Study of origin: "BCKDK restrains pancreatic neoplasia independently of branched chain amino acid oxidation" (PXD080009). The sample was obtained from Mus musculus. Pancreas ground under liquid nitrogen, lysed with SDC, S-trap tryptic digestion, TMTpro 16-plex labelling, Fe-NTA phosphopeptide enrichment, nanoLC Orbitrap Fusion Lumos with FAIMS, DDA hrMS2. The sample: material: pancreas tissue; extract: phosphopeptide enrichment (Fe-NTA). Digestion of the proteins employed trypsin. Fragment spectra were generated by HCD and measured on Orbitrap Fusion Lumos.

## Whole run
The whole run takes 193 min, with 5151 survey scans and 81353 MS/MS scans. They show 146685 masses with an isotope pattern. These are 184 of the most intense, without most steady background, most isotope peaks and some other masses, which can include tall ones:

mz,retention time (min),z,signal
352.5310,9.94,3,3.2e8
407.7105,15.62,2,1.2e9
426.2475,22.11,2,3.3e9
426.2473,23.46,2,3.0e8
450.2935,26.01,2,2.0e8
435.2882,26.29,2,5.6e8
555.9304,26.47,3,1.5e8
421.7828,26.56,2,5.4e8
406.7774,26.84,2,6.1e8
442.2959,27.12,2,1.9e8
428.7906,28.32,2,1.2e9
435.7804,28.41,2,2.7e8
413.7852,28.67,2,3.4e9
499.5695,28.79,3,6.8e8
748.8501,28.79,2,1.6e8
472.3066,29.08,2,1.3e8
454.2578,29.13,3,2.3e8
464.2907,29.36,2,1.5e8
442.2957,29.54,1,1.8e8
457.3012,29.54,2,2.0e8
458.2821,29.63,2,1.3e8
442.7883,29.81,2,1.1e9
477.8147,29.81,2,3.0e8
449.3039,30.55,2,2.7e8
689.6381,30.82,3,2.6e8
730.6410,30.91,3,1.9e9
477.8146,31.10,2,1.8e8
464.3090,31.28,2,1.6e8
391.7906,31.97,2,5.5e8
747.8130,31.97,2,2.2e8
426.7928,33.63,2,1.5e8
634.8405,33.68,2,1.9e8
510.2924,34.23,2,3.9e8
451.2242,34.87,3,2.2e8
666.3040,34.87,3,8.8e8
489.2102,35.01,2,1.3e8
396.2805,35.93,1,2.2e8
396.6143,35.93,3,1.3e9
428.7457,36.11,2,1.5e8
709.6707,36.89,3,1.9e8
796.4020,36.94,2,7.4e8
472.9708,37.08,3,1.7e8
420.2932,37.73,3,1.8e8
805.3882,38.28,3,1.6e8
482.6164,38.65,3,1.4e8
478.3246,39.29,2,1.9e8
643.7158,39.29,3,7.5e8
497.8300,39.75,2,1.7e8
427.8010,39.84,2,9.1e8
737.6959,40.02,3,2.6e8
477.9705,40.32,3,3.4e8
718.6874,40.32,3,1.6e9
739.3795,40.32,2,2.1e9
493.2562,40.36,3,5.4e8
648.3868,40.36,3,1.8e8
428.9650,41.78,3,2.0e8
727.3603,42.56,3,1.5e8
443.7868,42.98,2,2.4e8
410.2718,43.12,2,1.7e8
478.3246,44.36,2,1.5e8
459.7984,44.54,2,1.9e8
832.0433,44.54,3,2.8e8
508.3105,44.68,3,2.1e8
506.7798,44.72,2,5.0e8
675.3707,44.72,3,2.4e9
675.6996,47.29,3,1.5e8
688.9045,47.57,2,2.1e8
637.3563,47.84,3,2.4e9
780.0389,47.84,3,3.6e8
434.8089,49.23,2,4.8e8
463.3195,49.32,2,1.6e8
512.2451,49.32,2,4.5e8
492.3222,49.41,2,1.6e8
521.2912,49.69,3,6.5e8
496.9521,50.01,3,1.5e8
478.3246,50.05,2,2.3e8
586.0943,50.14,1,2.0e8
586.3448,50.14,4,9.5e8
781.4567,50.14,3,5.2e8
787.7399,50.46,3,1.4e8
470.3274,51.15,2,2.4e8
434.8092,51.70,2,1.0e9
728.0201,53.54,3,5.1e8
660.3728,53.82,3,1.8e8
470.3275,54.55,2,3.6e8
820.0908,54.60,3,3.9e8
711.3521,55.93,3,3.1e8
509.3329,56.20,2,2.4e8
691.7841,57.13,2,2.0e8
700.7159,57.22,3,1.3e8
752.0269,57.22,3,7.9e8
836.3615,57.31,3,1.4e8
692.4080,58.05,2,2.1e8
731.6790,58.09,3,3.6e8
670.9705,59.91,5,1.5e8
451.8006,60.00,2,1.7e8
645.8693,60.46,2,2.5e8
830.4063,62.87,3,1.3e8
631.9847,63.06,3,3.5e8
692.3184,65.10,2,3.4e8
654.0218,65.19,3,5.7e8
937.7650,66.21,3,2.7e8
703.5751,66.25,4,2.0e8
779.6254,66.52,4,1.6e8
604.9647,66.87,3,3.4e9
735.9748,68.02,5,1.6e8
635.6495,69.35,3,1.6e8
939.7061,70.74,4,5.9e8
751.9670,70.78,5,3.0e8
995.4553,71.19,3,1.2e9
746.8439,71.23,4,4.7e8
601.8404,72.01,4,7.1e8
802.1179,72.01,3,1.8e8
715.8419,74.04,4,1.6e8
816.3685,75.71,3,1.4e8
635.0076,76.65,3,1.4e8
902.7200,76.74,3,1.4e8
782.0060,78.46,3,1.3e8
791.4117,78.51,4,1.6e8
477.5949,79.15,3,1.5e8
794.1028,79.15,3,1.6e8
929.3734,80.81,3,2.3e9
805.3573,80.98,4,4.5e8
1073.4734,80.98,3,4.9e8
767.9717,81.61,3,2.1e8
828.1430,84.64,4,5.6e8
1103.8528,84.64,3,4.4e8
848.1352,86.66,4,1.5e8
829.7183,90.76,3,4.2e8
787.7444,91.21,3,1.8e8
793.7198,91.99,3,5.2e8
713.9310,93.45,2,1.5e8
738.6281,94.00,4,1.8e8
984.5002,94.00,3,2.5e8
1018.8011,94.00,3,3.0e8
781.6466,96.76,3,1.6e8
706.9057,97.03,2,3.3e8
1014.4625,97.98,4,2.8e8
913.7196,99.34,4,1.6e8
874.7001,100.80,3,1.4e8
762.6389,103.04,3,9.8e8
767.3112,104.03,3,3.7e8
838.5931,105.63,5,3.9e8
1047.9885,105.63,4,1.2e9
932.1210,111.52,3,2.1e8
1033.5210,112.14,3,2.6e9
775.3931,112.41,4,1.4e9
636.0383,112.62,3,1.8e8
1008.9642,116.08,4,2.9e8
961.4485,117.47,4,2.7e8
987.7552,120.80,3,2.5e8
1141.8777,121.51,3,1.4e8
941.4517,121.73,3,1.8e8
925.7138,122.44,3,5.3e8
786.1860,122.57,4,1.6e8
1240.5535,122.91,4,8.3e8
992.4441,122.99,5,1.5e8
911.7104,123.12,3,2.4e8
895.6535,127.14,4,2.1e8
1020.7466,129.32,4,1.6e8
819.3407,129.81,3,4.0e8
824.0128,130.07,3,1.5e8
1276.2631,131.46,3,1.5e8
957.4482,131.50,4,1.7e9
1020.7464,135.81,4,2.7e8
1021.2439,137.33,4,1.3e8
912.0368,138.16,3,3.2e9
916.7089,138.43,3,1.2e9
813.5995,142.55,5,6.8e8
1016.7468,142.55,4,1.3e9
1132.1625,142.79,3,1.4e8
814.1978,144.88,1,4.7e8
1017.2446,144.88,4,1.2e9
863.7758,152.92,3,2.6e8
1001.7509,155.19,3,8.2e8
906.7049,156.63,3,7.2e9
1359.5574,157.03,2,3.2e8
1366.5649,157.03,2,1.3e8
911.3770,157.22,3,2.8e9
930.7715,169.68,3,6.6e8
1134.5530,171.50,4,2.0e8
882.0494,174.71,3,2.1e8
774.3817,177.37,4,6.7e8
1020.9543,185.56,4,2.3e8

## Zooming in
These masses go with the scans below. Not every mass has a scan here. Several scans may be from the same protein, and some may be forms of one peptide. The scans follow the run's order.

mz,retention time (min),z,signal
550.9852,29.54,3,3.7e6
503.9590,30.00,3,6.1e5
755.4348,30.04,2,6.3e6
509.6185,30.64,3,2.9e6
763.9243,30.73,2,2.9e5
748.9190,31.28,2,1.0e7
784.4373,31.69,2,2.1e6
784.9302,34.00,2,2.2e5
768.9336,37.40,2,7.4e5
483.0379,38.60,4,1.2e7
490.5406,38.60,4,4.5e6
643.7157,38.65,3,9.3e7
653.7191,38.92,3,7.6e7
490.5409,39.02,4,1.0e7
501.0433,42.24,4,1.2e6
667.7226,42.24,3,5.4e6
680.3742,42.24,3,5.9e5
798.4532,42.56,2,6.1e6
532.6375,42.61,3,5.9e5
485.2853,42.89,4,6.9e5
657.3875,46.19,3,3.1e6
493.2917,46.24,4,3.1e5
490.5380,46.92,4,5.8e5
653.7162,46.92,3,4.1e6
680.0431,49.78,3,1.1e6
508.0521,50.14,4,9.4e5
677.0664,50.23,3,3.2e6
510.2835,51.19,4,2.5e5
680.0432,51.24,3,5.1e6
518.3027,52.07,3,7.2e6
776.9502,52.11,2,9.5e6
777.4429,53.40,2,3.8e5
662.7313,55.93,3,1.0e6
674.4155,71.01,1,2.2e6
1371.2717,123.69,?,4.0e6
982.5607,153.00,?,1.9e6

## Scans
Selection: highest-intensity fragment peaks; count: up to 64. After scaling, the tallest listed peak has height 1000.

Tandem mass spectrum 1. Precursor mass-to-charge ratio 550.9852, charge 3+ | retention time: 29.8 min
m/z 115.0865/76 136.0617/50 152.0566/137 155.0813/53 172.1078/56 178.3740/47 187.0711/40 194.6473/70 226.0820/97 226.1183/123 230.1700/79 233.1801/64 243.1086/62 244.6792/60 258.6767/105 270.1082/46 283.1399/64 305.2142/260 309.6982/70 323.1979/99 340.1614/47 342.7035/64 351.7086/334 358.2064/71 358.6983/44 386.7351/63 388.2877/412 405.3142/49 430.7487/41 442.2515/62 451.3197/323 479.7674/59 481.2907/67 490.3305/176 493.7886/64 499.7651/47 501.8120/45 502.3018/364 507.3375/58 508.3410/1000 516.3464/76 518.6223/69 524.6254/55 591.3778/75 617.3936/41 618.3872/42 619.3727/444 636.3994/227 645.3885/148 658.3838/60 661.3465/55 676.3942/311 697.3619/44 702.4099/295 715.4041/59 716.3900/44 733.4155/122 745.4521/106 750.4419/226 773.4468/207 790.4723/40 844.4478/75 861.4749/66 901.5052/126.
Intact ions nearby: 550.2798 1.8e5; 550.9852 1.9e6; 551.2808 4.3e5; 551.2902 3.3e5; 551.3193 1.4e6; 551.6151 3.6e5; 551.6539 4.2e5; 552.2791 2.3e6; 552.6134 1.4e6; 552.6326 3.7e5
Fragment assignments:
y1 451.3197
y2 508.3410
y3 636.3994
y4 750.4419
b2 490.3305
b3 619.3727
b4 676.3942
b5 773.4468
b6 901.5052
y3-H2O 618.3872
y4-NH3 733.4155
y5-NH3 861.4749
y6-NH3²⁺ 479.7674
b4-H2O 658.3838
b6-H2O²⁺ 442.2515
b7-NH3²⁺ 499.7651
a1 405.3142
a3 591.3778
a5 745.4521
int GP 155.0813
int GE 187.0711
int PQ 226.1183
int QN 243.1086
int GPQ 283.1399
int PQN 340.1614
whole tag 305.2142
Rank 1: K[TMTpro]GEGPQNQGK[TMTpro] (almost certain)
From: Ribosome-binding protein 1 (Rrbp1, Q99PL5)

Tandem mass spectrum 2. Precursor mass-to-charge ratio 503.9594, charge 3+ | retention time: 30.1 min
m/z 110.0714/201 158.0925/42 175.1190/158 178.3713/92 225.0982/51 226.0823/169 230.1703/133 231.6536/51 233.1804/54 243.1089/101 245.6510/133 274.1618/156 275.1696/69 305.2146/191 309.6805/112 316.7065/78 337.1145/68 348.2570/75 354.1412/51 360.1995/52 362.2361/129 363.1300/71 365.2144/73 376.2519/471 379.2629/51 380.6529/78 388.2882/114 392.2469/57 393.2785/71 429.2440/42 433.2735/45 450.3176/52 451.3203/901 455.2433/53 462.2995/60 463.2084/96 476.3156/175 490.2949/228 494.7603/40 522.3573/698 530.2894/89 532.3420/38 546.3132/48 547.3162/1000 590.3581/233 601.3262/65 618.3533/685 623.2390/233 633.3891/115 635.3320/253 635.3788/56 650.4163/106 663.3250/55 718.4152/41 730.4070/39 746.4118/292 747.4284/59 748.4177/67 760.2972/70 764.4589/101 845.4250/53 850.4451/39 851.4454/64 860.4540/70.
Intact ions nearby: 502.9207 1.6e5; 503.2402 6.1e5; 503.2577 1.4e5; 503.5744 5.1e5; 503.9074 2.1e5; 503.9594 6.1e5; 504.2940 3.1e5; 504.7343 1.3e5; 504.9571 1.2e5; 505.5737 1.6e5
Fragment assignments:
y1 451.3203
y2 522.3573
y3 650.4163
y4 764.4589
b1 362.2361
b2 490.2949
b3 547.3162
b4 618.3533
b5 746.4118
b6 860.4540
y3-NH3 633.3891
y4-NH3 747.4284
b3-NH3 530.2894
b4-NH3 601.3262
a2 462.2995
a4 590.3581
a5 718.4152
int QN 243.1089
whole tag 305.2146
Rank 1: [TMTpro]-GQGAQNQAK[TMTpro] (almost certain)
From: Ribosome-binding protein 1 (Rrbp1, Q99PL5)
Apparently also in the isolation window: [TMTpro]-SQDLHC[Carbamidomethyl]GAC[Carbamidomethyl]R, 3+, precursor 503.24. Ions: y1 175.1190, y4 463.2084, y5 623.2390, b3 635.3320, b4 748.4177, y6 760.2972

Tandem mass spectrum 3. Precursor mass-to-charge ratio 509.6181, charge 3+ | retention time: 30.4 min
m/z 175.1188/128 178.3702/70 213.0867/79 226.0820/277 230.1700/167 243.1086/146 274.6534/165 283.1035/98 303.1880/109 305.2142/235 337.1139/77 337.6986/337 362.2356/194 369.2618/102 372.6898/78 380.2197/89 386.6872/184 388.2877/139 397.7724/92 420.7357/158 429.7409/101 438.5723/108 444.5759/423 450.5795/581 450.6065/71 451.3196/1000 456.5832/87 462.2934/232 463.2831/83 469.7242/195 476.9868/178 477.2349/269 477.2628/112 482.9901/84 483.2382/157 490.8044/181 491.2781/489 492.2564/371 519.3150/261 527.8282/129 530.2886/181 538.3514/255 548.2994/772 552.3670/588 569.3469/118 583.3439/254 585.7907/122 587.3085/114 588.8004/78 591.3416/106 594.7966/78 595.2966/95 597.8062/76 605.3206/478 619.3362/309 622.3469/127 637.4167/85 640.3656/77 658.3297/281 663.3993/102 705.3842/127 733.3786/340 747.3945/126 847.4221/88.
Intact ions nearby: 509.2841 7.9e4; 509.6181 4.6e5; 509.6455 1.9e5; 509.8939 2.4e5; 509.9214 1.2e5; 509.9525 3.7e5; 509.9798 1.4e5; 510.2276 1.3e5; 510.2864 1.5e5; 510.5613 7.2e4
Fragment assignments:
y1 451.3196
y2 552.3670
b1 362.2356
b2 491.2781
b3 548.2994
b4 605.3206
b5 733.3786
b6 847.4221
y3-NH3 663.3993
b3-H2O 530.2886
b4-H2O 587.3085
a2 463.2831
a5 705.3842
int GGQ 243.1086
whole tag 305.2142
Rank 1: [TMTpro]-GEGGQNQTK[TMTpro] (almost certain)
From: Ribosome-binding protein 1 (Rrbp1, Q99PL5)

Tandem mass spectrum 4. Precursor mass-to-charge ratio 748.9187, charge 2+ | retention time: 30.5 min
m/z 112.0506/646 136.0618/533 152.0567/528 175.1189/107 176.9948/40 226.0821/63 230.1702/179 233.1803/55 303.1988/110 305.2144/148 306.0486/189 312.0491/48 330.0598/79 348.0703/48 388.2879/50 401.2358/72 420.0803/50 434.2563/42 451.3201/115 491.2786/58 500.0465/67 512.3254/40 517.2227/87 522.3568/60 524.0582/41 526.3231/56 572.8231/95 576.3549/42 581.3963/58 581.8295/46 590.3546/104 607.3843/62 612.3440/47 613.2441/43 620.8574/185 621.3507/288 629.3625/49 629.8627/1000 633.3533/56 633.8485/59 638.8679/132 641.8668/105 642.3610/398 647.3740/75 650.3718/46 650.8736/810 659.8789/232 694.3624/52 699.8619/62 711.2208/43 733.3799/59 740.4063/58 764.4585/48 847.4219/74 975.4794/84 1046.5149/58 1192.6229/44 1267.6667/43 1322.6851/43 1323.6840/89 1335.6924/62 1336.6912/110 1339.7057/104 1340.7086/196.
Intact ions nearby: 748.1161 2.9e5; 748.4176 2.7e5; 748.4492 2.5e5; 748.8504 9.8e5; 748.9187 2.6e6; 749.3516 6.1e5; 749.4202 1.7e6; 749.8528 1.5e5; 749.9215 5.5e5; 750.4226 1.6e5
Fragment assignments:
y1 451.3201
y2 522.3568
y4 764.4585
b2 491.2786
b5 733.3799
b6 847.4219
b7 975.4794
b8 1046.5149
parent-NH3²⁺ 740.4063
whole tag 305.2144
Rank 1: [TMTpro]-GEGGQNQAK[TMTpro] (highly likely)
From: Ribosome-binding protein 1 (Rrbp1, Q99PL5)

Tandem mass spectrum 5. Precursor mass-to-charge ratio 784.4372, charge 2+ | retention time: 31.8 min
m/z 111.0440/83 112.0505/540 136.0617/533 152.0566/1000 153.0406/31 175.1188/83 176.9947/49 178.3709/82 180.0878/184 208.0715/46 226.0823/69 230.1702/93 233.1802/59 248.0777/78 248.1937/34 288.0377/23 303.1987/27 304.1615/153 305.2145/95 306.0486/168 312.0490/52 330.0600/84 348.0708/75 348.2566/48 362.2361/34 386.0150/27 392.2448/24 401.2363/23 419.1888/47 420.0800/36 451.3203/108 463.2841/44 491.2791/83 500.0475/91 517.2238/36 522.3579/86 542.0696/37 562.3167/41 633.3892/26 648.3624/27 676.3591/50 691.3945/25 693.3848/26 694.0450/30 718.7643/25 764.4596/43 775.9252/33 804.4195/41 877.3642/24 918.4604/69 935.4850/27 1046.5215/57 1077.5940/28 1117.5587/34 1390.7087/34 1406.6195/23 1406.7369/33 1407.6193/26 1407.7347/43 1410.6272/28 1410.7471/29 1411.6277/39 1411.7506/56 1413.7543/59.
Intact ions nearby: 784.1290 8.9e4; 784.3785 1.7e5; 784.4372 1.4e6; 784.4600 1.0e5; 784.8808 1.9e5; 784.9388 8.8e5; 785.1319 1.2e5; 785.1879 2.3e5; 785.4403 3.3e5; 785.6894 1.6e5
Fragment assignments:
y1 451.3203
y2 522.3579
y4 764.4596
y7 1077.5940
b1 362.2361
b2 491.2791
b3 562.3167
b4 676.3591
b5 804.4195
b6 918.4604
b7 1046.5215
b8 1117.5587
y3-NH3 633.3892
a2 463.2841
a4 648.3624
parent-NH3²⁺ 775.9252
whole tag 305.2145
Rank 1: [TMTpro]-GEANQNQAK[TMTpro] (highly likely)
From: Ribosome-binding protein 1 (Rrbp1, Q99PL5)

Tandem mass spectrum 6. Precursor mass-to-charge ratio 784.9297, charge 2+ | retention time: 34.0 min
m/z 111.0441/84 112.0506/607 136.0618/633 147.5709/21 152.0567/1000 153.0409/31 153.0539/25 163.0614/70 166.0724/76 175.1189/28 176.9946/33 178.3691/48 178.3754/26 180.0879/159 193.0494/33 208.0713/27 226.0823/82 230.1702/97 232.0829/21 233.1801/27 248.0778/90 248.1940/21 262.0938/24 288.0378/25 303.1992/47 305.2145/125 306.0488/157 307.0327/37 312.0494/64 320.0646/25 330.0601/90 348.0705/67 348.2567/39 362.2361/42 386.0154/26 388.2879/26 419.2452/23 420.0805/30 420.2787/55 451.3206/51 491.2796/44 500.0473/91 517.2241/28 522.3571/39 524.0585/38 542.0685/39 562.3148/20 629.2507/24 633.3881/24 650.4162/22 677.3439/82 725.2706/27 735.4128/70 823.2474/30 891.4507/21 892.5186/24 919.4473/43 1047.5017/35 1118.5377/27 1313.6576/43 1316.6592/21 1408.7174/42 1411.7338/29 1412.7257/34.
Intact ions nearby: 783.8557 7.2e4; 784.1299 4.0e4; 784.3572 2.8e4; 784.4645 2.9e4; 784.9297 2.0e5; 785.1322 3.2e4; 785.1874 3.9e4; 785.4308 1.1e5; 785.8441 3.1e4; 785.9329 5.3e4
Compared with scan 5, this peptide measures about 0.99 Da heavier. Shared peaks include that scan's b1, b2, b3, y1 and y2. Moved by the same mass: scan 5's b4 to 677.3439, b6 to 919.4473, b7 to 1047.5017, b8 to 1118.5377.
Fragment assignments:
y1 451.3206
y2 522.3571
y3 650.4162
y5 892.5186
b1 362.2361
b2 491.2796
b3 562.3148
b4 677.3439
b6 919.4473
b7 1047.5017
b8 1118.5377
y3-NH3 633.3881
a6 891.4507
whole tag 305.2145
Rank 1: [TMTpro]-GEAN[Deamidated]QNQAK[TMTpro] (highly likely)
From: Ribosome-binding protein 1 (Rrbp1, Q99PL5)

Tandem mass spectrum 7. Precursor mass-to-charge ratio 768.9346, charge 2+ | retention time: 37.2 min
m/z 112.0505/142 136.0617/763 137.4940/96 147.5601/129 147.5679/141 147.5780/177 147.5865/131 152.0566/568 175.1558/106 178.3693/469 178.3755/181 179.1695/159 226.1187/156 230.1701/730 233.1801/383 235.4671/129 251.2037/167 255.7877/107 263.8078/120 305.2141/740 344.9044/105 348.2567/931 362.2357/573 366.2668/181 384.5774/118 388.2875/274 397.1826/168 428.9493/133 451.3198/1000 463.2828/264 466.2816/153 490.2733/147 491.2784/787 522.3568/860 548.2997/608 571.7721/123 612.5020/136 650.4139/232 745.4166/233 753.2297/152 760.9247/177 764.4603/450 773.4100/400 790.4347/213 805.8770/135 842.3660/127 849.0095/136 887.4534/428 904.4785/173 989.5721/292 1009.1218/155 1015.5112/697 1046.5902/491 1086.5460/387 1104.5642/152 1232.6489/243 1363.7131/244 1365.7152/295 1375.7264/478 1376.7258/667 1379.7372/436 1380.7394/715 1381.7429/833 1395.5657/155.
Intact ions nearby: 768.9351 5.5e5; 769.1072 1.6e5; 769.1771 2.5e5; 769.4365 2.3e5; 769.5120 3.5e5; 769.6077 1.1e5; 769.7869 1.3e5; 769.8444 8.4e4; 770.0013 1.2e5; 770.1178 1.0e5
Fragment assignments:
y1 451.3198
y2 522.3568
y3 650.4139
y4 764.4603
y6 989.5721
y7 1046.5902
b1 362.2357
b2 491.2784
b3 548.2997
b5 773.4100
b6 887.4534
b7 1015.5112
b8 1086.5460
a2 463.2828
a5 745.4166
int GPQN 397.1826
whole tag 305.2141
Rank 1: [TMTpro]-GEGPQNQAK[TMTpro] (almost certain)
From: Ribosome-binding protein 1 (Rrbp1, Q99PL5)

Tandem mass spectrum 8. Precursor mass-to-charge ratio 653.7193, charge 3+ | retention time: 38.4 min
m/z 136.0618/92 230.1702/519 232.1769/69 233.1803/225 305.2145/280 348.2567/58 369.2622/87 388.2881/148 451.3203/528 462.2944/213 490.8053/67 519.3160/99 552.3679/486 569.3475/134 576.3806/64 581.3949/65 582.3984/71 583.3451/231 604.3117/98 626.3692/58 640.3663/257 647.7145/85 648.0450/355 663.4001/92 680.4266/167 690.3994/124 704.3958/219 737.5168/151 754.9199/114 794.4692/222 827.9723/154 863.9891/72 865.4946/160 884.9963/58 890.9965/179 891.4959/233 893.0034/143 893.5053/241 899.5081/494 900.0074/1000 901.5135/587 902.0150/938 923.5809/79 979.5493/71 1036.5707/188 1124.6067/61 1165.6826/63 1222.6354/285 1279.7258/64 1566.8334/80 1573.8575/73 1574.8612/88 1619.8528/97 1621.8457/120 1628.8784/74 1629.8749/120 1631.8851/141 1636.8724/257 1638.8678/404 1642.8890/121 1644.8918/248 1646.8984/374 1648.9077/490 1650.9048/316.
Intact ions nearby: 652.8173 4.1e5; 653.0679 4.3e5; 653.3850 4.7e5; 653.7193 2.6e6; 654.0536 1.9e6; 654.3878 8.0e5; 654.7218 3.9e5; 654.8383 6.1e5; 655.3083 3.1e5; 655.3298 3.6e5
Compared with scan 3, this peptide measures about 432.30 Da heavier. The peaks in common include that scan's y1 and y2. Shifted by that mass: scan 3's b2 to 923.5809 (b3 here), b5 to 1165.6826 (b6 here), b6 to 1279.7258 (b7 here).
Fragment assignments:
y1 451.3203
y2 552.3679
y3 680.4266
y4 794.4692
y6 979.5493
y7 1036.5707
y9 1222.6354
b1 737.5168
b1²⁺ 369.2622
b3 923.5809
b3²⁺ 462.2944
b4²⁺ 490.8053
b5²⁺ 519.3160
b6 1165.6826
b6²⁺ 583.3451
b7 1279.7258
b7²⁺ 640.3663
b8²⁺ 704.3958
b9²⁺ 754.9199
y3-NH3 663.4001
parent-H2O³⁺ 647.7145
parent-NH3³⁺ 648.0450
whole tag 305.2145
Rank 1: [TMTpro]-K[TMTpro]GEGGQNQTK[TMTpro] (almost certain)
From: Ribosome-binding protein 1 (Rrbp1, Q99PL5)

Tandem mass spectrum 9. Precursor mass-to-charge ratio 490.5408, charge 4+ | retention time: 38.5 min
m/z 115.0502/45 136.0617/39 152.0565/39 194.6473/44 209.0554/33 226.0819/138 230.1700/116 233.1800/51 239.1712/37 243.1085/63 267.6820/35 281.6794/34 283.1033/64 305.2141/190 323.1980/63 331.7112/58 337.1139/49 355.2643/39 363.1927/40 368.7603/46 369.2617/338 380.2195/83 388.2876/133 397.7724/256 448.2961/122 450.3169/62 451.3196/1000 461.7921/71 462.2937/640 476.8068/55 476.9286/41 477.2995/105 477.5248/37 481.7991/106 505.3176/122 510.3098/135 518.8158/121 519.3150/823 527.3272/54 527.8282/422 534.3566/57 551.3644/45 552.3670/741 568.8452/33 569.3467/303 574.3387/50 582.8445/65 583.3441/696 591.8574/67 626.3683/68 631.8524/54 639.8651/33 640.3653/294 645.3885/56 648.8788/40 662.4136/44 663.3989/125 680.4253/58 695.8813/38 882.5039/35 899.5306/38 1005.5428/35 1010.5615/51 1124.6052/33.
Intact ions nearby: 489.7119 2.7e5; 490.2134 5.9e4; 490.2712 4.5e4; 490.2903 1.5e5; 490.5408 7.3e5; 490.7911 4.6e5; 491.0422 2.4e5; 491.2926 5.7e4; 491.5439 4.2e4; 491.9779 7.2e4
Same neutral mass as scan 8, in a different charge state and at about the same time. Recurring here: that scan's b1²⁺, b3²⁺, b5²⁺, b6²⁺, b7²⁺, y1, y2 and y3.
Fragment assignments:
y1 451.3196
y2 552.3670
y3 680.4253
b1²⁺ 369.2617
b2²⁺ 397.7724
b3²⁺ 462.2937
b5²⁺ 519.3150
b6²⁺ 583.3441
b7²⁺ 640.3653
y2-H2O 534.3566
y2-H2O²⁺ 267.6820
y3-H2O 662.4136
y3-NH3 663.3989
y3-H2O²⁺ 331.7112
b4-H2O²⁺ 481.7991
b5-H2O²⁺ 510.3098
b6-H2O²⁺ 574.3387
b7-NH3²⁺ 631.8524
b8-NH3²⁺ 695.8813
int GG 115.0502
int QN 243.1085
whole tag 305.2141
Rank 1: [TMTpro]-K[TMTpro]GEGGQNQTK[TMTpro] (almost certain)
From: Ribosome-binding protein 1 (Rrbp1, Q99PL5)

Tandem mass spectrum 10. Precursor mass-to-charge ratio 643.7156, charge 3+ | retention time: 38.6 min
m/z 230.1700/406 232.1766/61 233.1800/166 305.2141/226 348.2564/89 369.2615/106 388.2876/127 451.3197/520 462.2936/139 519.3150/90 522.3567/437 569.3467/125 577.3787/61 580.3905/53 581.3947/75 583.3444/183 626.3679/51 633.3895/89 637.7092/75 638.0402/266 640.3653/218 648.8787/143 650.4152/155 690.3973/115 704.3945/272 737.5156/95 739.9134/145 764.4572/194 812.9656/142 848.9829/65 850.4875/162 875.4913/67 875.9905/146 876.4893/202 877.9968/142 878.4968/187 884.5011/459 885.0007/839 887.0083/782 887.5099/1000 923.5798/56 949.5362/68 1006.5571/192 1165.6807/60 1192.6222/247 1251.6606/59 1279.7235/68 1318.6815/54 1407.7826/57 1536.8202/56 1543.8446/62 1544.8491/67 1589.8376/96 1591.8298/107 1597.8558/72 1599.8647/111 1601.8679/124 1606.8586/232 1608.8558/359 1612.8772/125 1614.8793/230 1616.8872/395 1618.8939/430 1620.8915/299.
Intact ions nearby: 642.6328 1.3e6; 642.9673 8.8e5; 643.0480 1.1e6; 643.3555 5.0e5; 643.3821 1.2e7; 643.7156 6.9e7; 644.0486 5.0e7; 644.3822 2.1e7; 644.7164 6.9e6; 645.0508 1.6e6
Compared with scan 4, the neutral mass is about 432.30 Da heavier. Recurring here: that scan's y1, y2 and y4. Moved by the same mass: scan 4's b2 to 923.5798 (b3 here), b5 to 1165.6807 (b6 here), b6 to 1279.7235 (b7 here), b7 to 1407.7826 (b8 here).
Fragment assignments:
y1 451.3197
y2 522.3567
y3 650.4152
y4 764.4572
y6 949.5362
y7 1006.5571
y9 1192.6222
b1 737.5156
b1²⁺ 369.2615
b3 923.5798
b3²⁺ 462.2936
b5²⁺ 519.3150
b6 1165.6807
b6²⁺ 583.3444
b7 1279.7235
b7²⁺ 640.3653
b8 1407.7826
b8²⁺ 704.3945
b9²⁺ 739.9134
y3-NH3 633.3895
y5-NH3 875.4913
parent-H2O³⁺ 637.7092
parent-NH3³⁺ 638.0402
whole tag 305.2141
Rank 1: [TMTpro]-K[TMTpro]GEGGQNQAK[TMTpro] (almost certain)
From: Ribosome-binding protein 1 (Rrbp1, Q99PL5)

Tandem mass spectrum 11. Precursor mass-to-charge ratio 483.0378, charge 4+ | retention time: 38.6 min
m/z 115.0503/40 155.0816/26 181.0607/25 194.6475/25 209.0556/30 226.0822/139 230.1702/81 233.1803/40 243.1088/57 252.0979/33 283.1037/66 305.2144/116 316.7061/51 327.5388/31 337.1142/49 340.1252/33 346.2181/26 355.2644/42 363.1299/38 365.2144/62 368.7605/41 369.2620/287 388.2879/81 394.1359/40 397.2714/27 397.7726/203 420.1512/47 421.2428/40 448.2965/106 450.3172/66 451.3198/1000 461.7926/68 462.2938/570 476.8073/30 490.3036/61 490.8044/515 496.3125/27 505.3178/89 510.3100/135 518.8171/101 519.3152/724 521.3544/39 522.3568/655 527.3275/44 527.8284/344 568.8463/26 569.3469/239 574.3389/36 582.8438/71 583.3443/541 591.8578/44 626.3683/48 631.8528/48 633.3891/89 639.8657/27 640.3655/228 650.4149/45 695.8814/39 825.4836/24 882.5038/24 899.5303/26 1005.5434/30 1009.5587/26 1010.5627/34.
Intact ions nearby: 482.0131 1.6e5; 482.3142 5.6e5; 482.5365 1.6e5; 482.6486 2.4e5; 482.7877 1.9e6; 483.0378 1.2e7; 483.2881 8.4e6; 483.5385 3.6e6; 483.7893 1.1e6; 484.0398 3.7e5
Same neutral mass as scan 10, in a different charge state and at about the same time. Shared peaks include scan 10's b1²⁺, b3²⁺, b5²⁺, b6²⁺, b7²⁺, y1, y2 and y3.
Fragment assignments:
y1 451.3198
y2 522.3568
y3 650.4149
b1²⁺ 369.2620
b2²⁺ 397.7726
b3²⁺ 462.2938
b4²⁺ 490.8044
b5²⁺ 519.3152
b6²⁺ 583.3443
b7²⁺ 640.3655
y3-NH3 633.3891
b5-H2O²⁺ 510.3100
b6-H2O²⁺ 574.3389
b7-NH3²⁺ 631.8528
b8-NH3²⁺ 695.8814
int GG 115.0503
int QN 243.1088
whole tag 305.2144
Rank 1: [TMTpro]-K[TMTpro]GEGGQNQAK[TMTpro] (almost certain)
From: Ribosome-binding protein 1 (Rrbp1, Q99PL5)

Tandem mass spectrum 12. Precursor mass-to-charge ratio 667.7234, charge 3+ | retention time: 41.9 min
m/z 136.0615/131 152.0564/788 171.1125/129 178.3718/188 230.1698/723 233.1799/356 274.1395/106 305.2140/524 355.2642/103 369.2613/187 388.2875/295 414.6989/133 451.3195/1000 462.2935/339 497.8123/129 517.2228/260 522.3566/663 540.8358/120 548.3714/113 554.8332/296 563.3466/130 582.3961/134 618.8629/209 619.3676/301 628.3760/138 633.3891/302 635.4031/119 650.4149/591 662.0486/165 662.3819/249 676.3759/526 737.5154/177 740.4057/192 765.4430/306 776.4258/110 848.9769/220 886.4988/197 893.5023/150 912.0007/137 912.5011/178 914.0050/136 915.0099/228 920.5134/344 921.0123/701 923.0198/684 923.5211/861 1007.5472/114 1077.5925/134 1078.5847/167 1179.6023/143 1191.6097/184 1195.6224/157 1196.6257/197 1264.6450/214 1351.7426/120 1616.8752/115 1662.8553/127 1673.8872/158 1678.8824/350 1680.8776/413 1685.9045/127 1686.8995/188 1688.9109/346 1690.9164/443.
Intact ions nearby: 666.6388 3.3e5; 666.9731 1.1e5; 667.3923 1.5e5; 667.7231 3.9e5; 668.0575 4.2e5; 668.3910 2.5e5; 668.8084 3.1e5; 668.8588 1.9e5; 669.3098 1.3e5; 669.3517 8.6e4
Compared with scan 6, this peptide measures about 432.30 Da heavier. Recurring here: scan 6's y1, y2 and y3. Moved by the same mass: scan 6's b6 to 1351.7426 (b7 here).
Fragment assignments:
y1 451.3195
y2 522.3566
y3 650.4149
y4 765.4430
y5 893.5023
y6 1007.5472
y7 1078.5847
y9 1264.6450
b1 737.5154
b1²⁺ 369.2613
b3²⁺ 462.2935
b4²⁺ 497.8123
b5²⁺ 554.8332
b6²⁺ 618.8629
b7 1351.7426
b7²⁺ 676.3759
b8²⁺ 740.4057
y3-NH3 633.3891
parent-NH3³⁺ 662.0486
whole tag 305.2140
b6²⁺ M+1 619.3676
parent-NH3³⁺ M+1 662.3819
Rank 1: [TMTpro]-K[TMTpro]GEANQN[Deamidated]QAK[TMTpro] (almost certain)
From: Ribosome-binding protein 1 (Rrbp1, Q99PL5)

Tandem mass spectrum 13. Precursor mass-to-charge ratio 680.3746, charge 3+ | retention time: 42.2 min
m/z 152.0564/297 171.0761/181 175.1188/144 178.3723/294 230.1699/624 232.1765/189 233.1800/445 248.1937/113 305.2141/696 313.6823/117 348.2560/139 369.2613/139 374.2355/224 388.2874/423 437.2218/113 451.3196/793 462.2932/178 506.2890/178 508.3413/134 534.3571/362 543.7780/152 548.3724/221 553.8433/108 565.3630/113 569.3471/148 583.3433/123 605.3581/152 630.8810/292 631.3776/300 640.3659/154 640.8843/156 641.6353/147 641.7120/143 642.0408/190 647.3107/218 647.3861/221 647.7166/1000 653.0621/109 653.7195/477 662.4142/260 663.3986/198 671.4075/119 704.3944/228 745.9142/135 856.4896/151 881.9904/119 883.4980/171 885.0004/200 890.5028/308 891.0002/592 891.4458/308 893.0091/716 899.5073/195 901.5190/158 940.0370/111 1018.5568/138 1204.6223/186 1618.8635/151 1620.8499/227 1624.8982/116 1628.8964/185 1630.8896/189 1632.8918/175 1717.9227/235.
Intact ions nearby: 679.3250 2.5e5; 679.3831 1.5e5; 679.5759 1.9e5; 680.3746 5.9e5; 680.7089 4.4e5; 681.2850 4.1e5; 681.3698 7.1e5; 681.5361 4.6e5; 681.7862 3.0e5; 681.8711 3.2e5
Against scan 8, the neutral mass is about 79.97 Da heavier. The peaks in common include that scan's b1²⁺, b3²⁺, b6²⁺, b7²⁺, b8²⁺ and y1.
Fragment assignments:
y1 451.3196
b1²⁺ 369.2613
b3²⁺ 462.2932
b6²⁺ 583.3433
b7²⁺ 640.3659
b8²⁺ 704.3944
y2-H3PO4 534.3571
y3-H3PO4 662.4142
y7-H3PO4 1018.5568
y9-H3PO4 1204.6223
b9-H3PO4²⁺ 745.9142
parent-H3PO4³⁺ 647.7166
whole tag 305.2141
Rank 1: [TMTpro]-K[TMTpro]GEGGQNQT[Phospho]K[TMTpro] (almost certain)
From: Ribosome-binding protein 1 (Rrbp1, Q99PL5)

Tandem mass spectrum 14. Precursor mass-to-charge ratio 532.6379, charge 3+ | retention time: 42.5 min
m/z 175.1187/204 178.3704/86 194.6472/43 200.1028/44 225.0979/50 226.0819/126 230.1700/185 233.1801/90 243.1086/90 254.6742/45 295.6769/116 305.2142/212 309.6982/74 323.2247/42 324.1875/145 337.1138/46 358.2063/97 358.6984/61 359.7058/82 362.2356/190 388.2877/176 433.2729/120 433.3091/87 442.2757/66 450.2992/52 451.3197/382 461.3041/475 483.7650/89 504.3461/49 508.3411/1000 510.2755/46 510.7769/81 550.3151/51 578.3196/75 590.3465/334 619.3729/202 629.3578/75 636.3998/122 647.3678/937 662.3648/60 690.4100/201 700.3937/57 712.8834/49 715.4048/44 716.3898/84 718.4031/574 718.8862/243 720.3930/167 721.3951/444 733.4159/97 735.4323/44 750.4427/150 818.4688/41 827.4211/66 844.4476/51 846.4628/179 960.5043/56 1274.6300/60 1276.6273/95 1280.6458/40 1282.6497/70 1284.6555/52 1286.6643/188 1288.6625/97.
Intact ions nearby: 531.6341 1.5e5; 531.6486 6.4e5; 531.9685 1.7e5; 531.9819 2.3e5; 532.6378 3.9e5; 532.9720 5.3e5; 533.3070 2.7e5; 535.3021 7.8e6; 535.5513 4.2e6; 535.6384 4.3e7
Fragment assignments:
y1 451.3197
y2 508.3411
y2²⁺ 254.6742
y3 636.3998
y4 750.4427
b1 362.2356
b2 461.3041
b3 590.3465
b4 647.3678
b5 718.4031
b6 846.4628
b7 960.5043
y3-NH3 619.3729
y4-NH3 733.4159
b4-H2O 629.3578
b5-H2O 700.3937
a2 433.3091
a5 690.4100
a6 818.4688
int AQ 200.1028
int QN 243.1086
whole tag 305.2142
Rank 1: [TMTpro]-GVEGAQNQGK[TMTpro] (almost certain)
From: Ribosome-binding protein 1 (Rrbp1, Q99PL5)

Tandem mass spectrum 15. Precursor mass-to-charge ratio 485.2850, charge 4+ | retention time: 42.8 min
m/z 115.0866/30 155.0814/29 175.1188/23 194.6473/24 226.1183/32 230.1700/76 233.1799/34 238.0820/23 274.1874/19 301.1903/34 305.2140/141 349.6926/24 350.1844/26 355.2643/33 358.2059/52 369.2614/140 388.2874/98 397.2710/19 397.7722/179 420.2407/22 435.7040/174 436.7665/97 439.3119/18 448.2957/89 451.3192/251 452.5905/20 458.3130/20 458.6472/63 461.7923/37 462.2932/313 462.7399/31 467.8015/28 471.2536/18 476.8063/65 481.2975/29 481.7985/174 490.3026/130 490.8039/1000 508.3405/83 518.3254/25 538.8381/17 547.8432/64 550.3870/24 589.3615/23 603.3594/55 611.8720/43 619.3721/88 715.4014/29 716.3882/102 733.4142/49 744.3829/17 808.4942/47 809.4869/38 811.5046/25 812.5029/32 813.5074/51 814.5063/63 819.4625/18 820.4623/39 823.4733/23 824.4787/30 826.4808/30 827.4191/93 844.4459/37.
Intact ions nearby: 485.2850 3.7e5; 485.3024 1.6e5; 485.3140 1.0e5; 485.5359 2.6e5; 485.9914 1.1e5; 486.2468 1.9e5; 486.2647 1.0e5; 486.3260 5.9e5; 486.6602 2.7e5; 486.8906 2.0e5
Fragment assignments:
y1 451.3192
y2 508.3405
y4 733.4142
b1²⁺ 369.2614
b2²⁺ 397.7722
b3²⁺ 462.2932
b4²⁺ 490.8039
b6²⁺ 603.3594
y3-NH3 619.3721
y4-H2O 715.4014
y4-NH3 716.3882
y5-NH3 844.4459
y6-NH3²⁺ 471.2536
b4-H2O²⁺ 481.7985
int GP 155.0814
int PQ 226.1183
whole tag 305.2140
Rank 1: [TMTpro]-K[TMTpro]GEGPQN[Ammonia-loss]QGK[TMTpro] (about even); alternatively [TMTpro]-K[TMTpro]GEGPQNQ[Ammonia-loss]GK[TMTpro] (less likely)
The fragments leave the site open.
From: Ribosome-binding protein 1 (Rrbp1, Q99PL5), if the peptide is right

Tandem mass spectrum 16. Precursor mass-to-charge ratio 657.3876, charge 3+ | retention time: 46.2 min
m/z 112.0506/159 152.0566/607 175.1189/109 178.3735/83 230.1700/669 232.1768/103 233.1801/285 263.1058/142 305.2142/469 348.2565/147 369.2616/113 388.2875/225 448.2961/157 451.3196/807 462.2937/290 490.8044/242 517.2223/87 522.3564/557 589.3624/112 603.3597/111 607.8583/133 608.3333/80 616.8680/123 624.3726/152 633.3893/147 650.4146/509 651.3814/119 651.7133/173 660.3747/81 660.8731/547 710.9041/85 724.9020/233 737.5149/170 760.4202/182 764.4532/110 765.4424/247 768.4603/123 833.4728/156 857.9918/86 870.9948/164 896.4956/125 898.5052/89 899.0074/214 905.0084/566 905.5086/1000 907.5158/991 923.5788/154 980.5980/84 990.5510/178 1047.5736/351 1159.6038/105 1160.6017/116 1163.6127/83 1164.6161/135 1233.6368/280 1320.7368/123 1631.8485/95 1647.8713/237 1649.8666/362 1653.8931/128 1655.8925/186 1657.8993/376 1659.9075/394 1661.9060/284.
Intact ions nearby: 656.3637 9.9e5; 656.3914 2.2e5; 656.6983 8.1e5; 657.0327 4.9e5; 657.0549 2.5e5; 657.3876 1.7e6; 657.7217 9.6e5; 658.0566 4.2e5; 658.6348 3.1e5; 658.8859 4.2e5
Compared with scan 7, this peptide measures about 433.29 Da heavier. Shared peaks include that scan's y1, y2 and y3. Moved by the same mass: scan 7's b6 to 1320.7368 (b7 here).
Fragment assignments:
y1 451.3196
y2 522.3564
y3 650.4146
y4 765.4424
y6 990.5510
y7 1047.5736
y9 1233.6368
b1 737.5149
b1²⁺ 369.2616
b3 923.5788
b3²⁺ 462.2937
b4 980.5980
b4²⁺ 490.8044
b6²⁺ 603.3597
b7 1320.7368
b7²⁺ 660.8731
b8²⁺ 724.9020
b9²⁺ 760.4202
y3-NH3 633.3893
parent-H2O³⁺ 651.3814
parent-NH3³⁺ 651.7133
whole tag 305.2142
Rank 1: [TMTpro]-K[TMTpro]GEGPQN[Deamidated]QAK[TMTpro] (almost certain)
From: Ribosome-binding protein 1 (Rrbp1, Q99PL5)

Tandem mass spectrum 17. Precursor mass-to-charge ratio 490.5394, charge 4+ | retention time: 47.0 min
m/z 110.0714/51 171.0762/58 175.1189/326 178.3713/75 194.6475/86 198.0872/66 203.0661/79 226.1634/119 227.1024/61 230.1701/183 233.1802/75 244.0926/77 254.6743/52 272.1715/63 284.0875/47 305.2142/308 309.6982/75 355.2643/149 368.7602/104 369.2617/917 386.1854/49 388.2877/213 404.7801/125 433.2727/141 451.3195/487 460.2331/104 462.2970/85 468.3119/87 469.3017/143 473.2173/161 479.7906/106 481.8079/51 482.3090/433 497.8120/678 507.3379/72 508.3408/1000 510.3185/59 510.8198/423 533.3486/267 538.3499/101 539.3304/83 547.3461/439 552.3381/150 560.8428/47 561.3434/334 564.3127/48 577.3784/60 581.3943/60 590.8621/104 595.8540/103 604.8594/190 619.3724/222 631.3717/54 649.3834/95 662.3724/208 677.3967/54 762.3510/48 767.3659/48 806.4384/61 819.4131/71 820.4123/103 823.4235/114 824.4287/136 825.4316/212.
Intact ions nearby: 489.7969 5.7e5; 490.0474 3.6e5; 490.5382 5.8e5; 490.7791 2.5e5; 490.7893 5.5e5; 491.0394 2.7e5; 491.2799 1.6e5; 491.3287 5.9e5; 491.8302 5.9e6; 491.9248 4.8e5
Fragment assignments:
y1 451.3195
y1²⁺ 226.1634
y2 508.3408
y2²⁺ 254.6743
b1²⁺ 369.2617
b3²⁺ 482.3090
b4²⁺ 510.8198
b5²⁺ 561.3434
b6²⁺ 604.8594
b7²⁺ 662.3724
y3-NH3 619.3724
b5-H2O²⁺ 552.3381
b6-H2O²⁺ 595.8540
int SN[Deamidated] 203.0661
int PE 227.1024
int N[Deamidated]Q 244.0926
whole tag 305.2142
Rank 1: [TMTpro]-K[TMTpro]PEGTSN[Deamidated]QGK[TMTpro] (highly likely)
From: Ribosome-binding protein 1 (Rrbp1, Q99PL5)

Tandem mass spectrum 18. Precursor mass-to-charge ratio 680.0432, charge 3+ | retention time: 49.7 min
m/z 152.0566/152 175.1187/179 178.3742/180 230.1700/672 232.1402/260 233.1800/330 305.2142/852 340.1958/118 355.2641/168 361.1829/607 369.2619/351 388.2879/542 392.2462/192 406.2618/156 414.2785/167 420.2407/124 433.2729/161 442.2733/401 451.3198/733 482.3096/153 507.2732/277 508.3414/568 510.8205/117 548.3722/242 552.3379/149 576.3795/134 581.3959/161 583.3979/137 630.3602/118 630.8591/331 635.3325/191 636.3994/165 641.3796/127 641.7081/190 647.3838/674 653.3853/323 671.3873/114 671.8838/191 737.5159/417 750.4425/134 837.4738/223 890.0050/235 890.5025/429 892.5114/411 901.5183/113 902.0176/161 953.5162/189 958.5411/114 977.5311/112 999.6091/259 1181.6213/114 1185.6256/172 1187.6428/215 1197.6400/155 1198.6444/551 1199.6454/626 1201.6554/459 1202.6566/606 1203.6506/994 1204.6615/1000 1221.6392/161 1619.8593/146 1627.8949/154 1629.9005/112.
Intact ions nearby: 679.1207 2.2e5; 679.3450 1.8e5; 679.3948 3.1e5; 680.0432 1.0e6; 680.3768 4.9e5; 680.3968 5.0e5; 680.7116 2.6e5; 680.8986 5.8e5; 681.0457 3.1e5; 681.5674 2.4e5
Against scan 17, this peptide measures about 78.98 Da heavier. Recurring here: that scan's b1²⁺, b3²⁺, b4²⁺, y1 and y2.
Fragment assignments:
y1 451.3198
y2 508.3414
y3 636.3994
y4 750.4425
y5 837.4738
b1 737.5159
b1²⁺ 369.2619
b3²⁺ 482.3096
b4²⁺ 510.8205
b5 1201.6554
y7-H3PO4 977.5311
b5-H3PO4²⁺ 552.3379
parent-H3PO4³⁺ 647.3838
whole tag 305.2142
b5 M+1 1202.6566
Rank 1: [TMTpro]-K[TMTpro]PEGT[Phospho]SNQGK[TMTpro] (almost certain)
From: Ribosome-binding protein 1 (Rrbp1, Q99PL5)

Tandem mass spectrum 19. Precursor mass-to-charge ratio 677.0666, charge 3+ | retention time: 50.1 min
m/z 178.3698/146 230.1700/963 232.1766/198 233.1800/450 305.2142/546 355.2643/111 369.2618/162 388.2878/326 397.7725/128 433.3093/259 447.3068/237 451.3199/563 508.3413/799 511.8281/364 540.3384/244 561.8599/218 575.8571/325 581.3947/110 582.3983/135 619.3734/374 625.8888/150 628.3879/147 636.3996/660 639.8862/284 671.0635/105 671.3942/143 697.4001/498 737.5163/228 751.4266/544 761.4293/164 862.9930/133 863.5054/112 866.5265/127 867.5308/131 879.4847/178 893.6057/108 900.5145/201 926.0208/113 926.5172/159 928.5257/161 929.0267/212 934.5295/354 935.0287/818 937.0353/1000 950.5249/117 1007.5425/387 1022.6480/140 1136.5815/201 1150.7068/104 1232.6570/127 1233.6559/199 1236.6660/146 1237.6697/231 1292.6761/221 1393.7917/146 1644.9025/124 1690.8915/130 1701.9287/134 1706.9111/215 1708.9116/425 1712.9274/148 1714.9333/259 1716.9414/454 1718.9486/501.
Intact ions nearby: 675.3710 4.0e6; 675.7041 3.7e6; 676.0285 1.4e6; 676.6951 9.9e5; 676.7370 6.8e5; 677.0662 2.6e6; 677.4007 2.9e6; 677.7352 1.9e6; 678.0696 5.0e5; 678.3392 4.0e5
Against scan 14, this peptide measures about 433.29 Da heavier. Shared peaks include that scan's y1, y2 and y3. Shifted by that mass: scan 14's b7 to 1393.7917 (b8 here).
Fragment assignments:
y1 451.3199
y2 508.3413
y3 636.3996
y4 751.4266
y5 879.4847
y6 950.5249
y7 1007.5425
y8 1136.5815
y10 1292.6761
b1 737.5163
b1²⁺ 369.2618
b2²⁺ 397.7725
b3 893.6057
b3²⁺ 447.3068
b4 1022.6480
b4²⁺ 511.8281
b5²⁺ 540.3384
b6 1150.7068
b6²⁺ 575.8571
b7²⁺ 639.8862
b8 1393.7917
b8²⁺ 697.4001
b9²⁺ 761.4293
y1-H2O 433.3093
y3-NH3 619.3734
parent-H2O³⁺ 671.0635
parent-NH3³⁺ 671.3942
whole tag 305.2142
Rank 1: [TMTpro]-K[TMTpro]GVEGAQN[Deamidated]QGK[TMTpro] (almost certain)
From: Ribosome-binding protein 1 (Rrbp1, Q99PL5)

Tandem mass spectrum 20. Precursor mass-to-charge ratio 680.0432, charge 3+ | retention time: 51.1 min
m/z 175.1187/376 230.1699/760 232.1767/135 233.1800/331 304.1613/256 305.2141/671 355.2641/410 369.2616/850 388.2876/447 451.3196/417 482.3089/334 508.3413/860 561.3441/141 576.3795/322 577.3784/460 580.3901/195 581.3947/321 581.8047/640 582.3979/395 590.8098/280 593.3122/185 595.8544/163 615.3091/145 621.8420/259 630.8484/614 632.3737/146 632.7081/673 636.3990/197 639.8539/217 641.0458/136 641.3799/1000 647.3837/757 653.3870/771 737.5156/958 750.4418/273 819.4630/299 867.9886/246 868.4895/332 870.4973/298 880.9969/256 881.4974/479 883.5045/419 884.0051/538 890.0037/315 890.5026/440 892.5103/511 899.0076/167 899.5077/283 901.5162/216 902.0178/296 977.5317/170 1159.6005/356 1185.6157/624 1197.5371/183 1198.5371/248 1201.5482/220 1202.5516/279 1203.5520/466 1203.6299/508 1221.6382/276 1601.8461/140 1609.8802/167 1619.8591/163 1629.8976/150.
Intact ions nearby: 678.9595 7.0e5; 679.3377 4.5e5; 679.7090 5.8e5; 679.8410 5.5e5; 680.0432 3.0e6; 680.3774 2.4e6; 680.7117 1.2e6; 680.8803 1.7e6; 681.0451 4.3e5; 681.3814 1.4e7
Same precursor as scan 18. A modification may sit on another residue here, which would move the fragments between the two sites. The peaks in common include scan 18's b1, b1²⁺, b3²⁺, y1, y2, y3 and y4.
Fragment assignments:
y1 451.3196
y2 508.3413
y3 636.3990
y4 750.4418
b1 737.5156
b1²⁺ 369.2616
b3²⁺ 482.3089
b5²⁺ 561.3441
y5-H3PO4 819.4630
y7-H3PO4 977.5317
y9-H3PO4 1203.6299
b6-H3PO4²⁺ 595.8544
parent-H3PO4³⁺ 647.3837
whole tag 305.2141
Rank 1: [TMTpro]-K[TMTpro]PEGTS[Phospho]NQGK[TMTpro] (almost certain)
From: Ribosome-binding protein 1 (Rrbp1, Q99PL5)

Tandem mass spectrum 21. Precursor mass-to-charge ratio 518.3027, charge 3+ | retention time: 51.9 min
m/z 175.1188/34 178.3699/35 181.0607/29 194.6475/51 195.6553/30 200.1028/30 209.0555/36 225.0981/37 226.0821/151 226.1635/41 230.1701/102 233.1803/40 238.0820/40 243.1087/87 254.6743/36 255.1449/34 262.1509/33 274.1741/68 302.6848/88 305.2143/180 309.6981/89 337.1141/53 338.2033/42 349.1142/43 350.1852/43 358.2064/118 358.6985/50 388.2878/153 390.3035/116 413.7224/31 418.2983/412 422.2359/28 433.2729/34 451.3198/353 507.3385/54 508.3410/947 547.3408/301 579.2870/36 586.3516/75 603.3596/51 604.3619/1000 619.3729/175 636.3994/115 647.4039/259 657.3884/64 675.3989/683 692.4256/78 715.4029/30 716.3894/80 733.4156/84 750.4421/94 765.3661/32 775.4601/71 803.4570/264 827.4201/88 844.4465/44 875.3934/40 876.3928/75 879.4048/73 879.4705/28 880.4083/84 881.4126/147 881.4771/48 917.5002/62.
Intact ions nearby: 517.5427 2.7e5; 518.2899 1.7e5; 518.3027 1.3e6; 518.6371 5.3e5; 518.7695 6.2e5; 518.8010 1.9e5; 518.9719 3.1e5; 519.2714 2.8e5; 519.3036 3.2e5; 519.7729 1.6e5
Fragment assignments:
y1 451.3198
y1²⁺ 226.1635
y2 508.3410
y2²⁺ 254.6743
y3 636.3994
y4 750.4421
b1 418.2983
b2 547.3408
b3 604.3619
b4 675.3989
b5 803.4570
b6 917.5002
y3-NH3 619.3729
y4-NH3 733.4156
b3-H2O 586.3516
b4-H2O 657.3884
a1 390.3035
a4 647.4039
a5 775.4601
int AQ 200.1028
int QN 243.1087
whole tag 305.2143
Rank 1: [TMTpro]-IEGAQNQGK[TMTpro] (almost certain)
From: Ribosome-binding protein 1 (Rrbp1, Q99PL5)

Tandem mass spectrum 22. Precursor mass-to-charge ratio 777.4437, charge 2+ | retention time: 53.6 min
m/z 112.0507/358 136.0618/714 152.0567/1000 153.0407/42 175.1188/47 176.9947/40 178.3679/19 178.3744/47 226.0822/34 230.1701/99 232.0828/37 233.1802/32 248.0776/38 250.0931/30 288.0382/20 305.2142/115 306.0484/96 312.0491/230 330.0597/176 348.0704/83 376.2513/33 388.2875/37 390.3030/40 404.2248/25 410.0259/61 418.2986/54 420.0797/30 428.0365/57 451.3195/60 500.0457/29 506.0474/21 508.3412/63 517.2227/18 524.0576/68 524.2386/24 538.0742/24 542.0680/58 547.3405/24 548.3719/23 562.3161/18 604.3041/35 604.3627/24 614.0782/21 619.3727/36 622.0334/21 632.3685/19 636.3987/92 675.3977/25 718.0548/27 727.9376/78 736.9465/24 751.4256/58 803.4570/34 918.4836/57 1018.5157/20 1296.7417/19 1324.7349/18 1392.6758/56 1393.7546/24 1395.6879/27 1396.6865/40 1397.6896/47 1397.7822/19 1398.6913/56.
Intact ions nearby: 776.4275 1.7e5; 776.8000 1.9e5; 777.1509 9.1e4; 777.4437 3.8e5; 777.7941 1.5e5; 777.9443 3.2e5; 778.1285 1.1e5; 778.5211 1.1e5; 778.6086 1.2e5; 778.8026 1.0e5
Compared with scan 21, this peptide measures about 0.99 Da heavier. The peaks in common include that scan's b1, b2, b3, b4, b5, y1, y2 and y3. Moved by the same mass: scan 21's b6 to 918.4836, y4 to 751.4256.
Fragment assignments:
y1 451.3195
y2 508.3412
y3 636.3987
y4 751.4256
b1 418.2986
b2 547.3405
b3 604.3627
b4 675.3977
b5 803.4570
b6 918.4836
y3-NH3 619.3727
a1 390.3030
whole tag 305.2142
Rank 1: [TMTpro]-IEGAQN[Deamidated]QGK[TMTpro] (highly likely)
From: Ribosome-binding protein 1 (Rrbp1, Q99PL5)

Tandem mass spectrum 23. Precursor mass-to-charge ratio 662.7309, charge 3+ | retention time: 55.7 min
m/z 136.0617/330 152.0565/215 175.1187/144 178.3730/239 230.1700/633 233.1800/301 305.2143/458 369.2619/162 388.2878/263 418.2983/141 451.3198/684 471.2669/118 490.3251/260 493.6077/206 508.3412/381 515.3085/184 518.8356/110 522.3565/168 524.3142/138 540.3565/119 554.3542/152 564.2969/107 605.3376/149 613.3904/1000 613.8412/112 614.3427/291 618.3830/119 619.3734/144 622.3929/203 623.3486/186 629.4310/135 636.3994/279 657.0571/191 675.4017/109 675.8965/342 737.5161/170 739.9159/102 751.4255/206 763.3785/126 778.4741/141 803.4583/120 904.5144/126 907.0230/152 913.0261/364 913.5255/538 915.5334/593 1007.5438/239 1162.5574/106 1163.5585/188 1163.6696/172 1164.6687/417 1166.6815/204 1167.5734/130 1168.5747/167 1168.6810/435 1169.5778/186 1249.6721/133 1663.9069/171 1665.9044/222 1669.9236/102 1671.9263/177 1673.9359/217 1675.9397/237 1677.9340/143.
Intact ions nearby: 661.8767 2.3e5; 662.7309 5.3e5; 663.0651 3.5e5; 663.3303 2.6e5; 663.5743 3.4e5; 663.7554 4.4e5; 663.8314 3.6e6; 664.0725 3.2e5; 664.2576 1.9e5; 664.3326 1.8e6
Relative to scan 22, the neutral mass is about 432.30 Da heavier. Shared peaks include scan 22's y1, y2, y3 and y4.
Fragment assignments:
y1 451.3198
y2 508.3412
y3 636.3994
y4 751.4255
y7 1007.5438
y9 1249.6721
b1 737.5161
b1²⁺ 369.2619
b3²⁺ 490.3251
b4²⁺ 518.8356
b5²⁺ 554.3542
b6²⁺ 618.3830
b7²⁺ 675.8965
y3-NH3 619.3734
parent-NH3³⁺ 657.0571
whole tag 305.2143
Rank 1: [TMTpro]-K[TMTpro]IEGAQN[Deamidated]QGK[TMTpro] (almost certain)
From: Ribosome-binding protein 1 (Rrbp1, Q99PL5)

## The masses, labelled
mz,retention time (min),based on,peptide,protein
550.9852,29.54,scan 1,K[TMTpro]GEGPQNQGK[TMTpro],Rrbp1
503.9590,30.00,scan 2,[TMTpro]-GQGAQNQAK[TMTpro],Rrbp1
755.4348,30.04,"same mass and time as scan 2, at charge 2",[TMTpro]-GQGAQNQAK[TMTpro],Rrbp1
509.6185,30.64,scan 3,[TMTpro]-GEGGQNQTK[TMTpro],Rrbp1
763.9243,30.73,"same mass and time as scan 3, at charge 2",[TMTpro]-GEGGQNQTK[TMTpro],Rrbp1
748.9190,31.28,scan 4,[TMTpro]-GEGGQNQAK[TMTpro],Rrbp1
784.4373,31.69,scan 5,[TMTpro]-GEANQNQAK[TMTpro],Rrbp1
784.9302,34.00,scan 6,[TMTpro]-GEAN[Deamidated]QNQAK[TMTpro],Rrbp1
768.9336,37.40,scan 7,[TMTpro]-GEGPQNQAK[TMTpro],Rrbp1
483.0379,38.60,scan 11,[TMTpro]-K[TMTpro]GEGGQNQAK[TMTpro],Rrbp1
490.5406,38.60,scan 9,[TMTpro]-K[TMTpro]GEGGQNQTK[TMTpro],Rrbp1
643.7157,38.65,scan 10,[TMTpro]-K[TMTpro]GEGGQNQAK[TMTpro],Rrbp1
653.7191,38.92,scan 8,[TMTpro]-K[TMTpro]GEGGQNQTK[TMTpro],Rrbp1
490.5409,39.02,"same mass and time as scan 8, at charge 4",[TMTpro]-K[TMTpro]GEGGQNQTK[TMTpro],Rrbp1
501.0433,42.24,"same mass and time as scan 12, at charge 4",[TMTpro]-K[TMTpro]GEANQN[Deamidated]QAK[TMTpro],Rrbp1
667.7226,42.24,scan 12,[TMTpro]-K[TMTpro]GEANQN[Deamidated]QAK[TMTpro],Rrbp1
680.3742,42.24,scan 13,[TMTpro]-K[TMTpro]GEGGQNQT[Phospho]K[TMTpro],Rrbp1
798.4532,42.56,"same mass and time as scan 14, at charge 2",[TMTpro]-GVEGAQNQGK[TMTpro],Rrbp1
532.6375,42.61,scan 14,[TMTpro]-GVEGAQNQGK[TMTpro],Rrbp1
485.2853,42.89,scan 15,[TMTpro]-K[TMTpro]GEGPQN[Ammonia-loss]QGK[TMTpro] (only a guess),"Rrbp1, if the peptide is right"
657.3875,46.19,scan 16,[TMTpro]-K[TMTpro]GEGPQN[Deamidated]QAK[TMTpro],Rrbp1
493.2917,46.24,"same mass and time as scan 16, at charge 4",[TMTpro]-K[TMTpro]GEGPQN[Deamidated]QAK[TMTpro],Rrbp1
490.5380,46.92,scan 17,[TMTpro]-K[TMTpro]PEGTSN[Deamidated]QGK[TMTpro],Rrbp1
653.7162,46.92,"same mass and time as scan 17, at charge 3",[TMTpro]-K[TMTpro]PEGTSN[Deamidated]QGK[TMTpro],Rrbp1
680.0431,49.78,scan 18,[TMTpro]-K[TMTpro]PEGT[Phospho]SNQGK[TMTpro],Rrbp1
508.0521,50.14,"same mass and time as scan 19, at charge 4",[TMTpro]-K[TMTpro]GVEGAQN[Deamidated]QGK[TMTpro],Rrbp1
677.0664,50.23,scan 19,[TMTpro]-K[TMTpro]GVEGAQN[Deamidated]QGK[TMTpro],Rrbp1
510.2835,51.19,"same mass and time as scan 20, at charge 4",[TMTpro]-K[TMTpro]PEGTS[Phospho]NQGK[TMTpro],Rrbp1
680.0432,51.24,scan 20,[TMTpro]-K[TMTpro]PEGTS[Phospho]NQGK[TMTpro],Rrbp1
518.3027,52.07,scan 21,[TMTpro]-IEGAQNQGK[TMTpro],Rrbp1
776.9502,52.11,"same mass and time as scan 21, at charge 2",[TMTpro]-IEGAQNQGK[TMTpro],Rrbp1
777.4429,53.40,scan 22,[TMTpro]-IEGAQN[Deamidated]QGK[TMTpro],Rrbp1
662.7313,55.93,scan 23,[TMTpro]-K[TMTpro]IEGAQN[Deamidated]QGK[TMTpro],Rrbp1
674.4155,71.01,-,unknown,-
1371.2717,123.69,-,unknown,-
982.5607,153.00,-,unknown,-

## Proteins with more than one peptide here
- Scans 1, 2, 3, 4, 5, 6, 7, 8, 9, 10, 11, 12, 13, 14, 16, 17, 18, 19, 20, 21, 22 and 23: 15 peptides of Ribosome-binding protein 1 (Rrbp1, Q99PL5). These scans cover residues 201-209, 260-269, 380-420, 431-450 and 662-671 of its 1605 residues. Scan 15 may belong here too.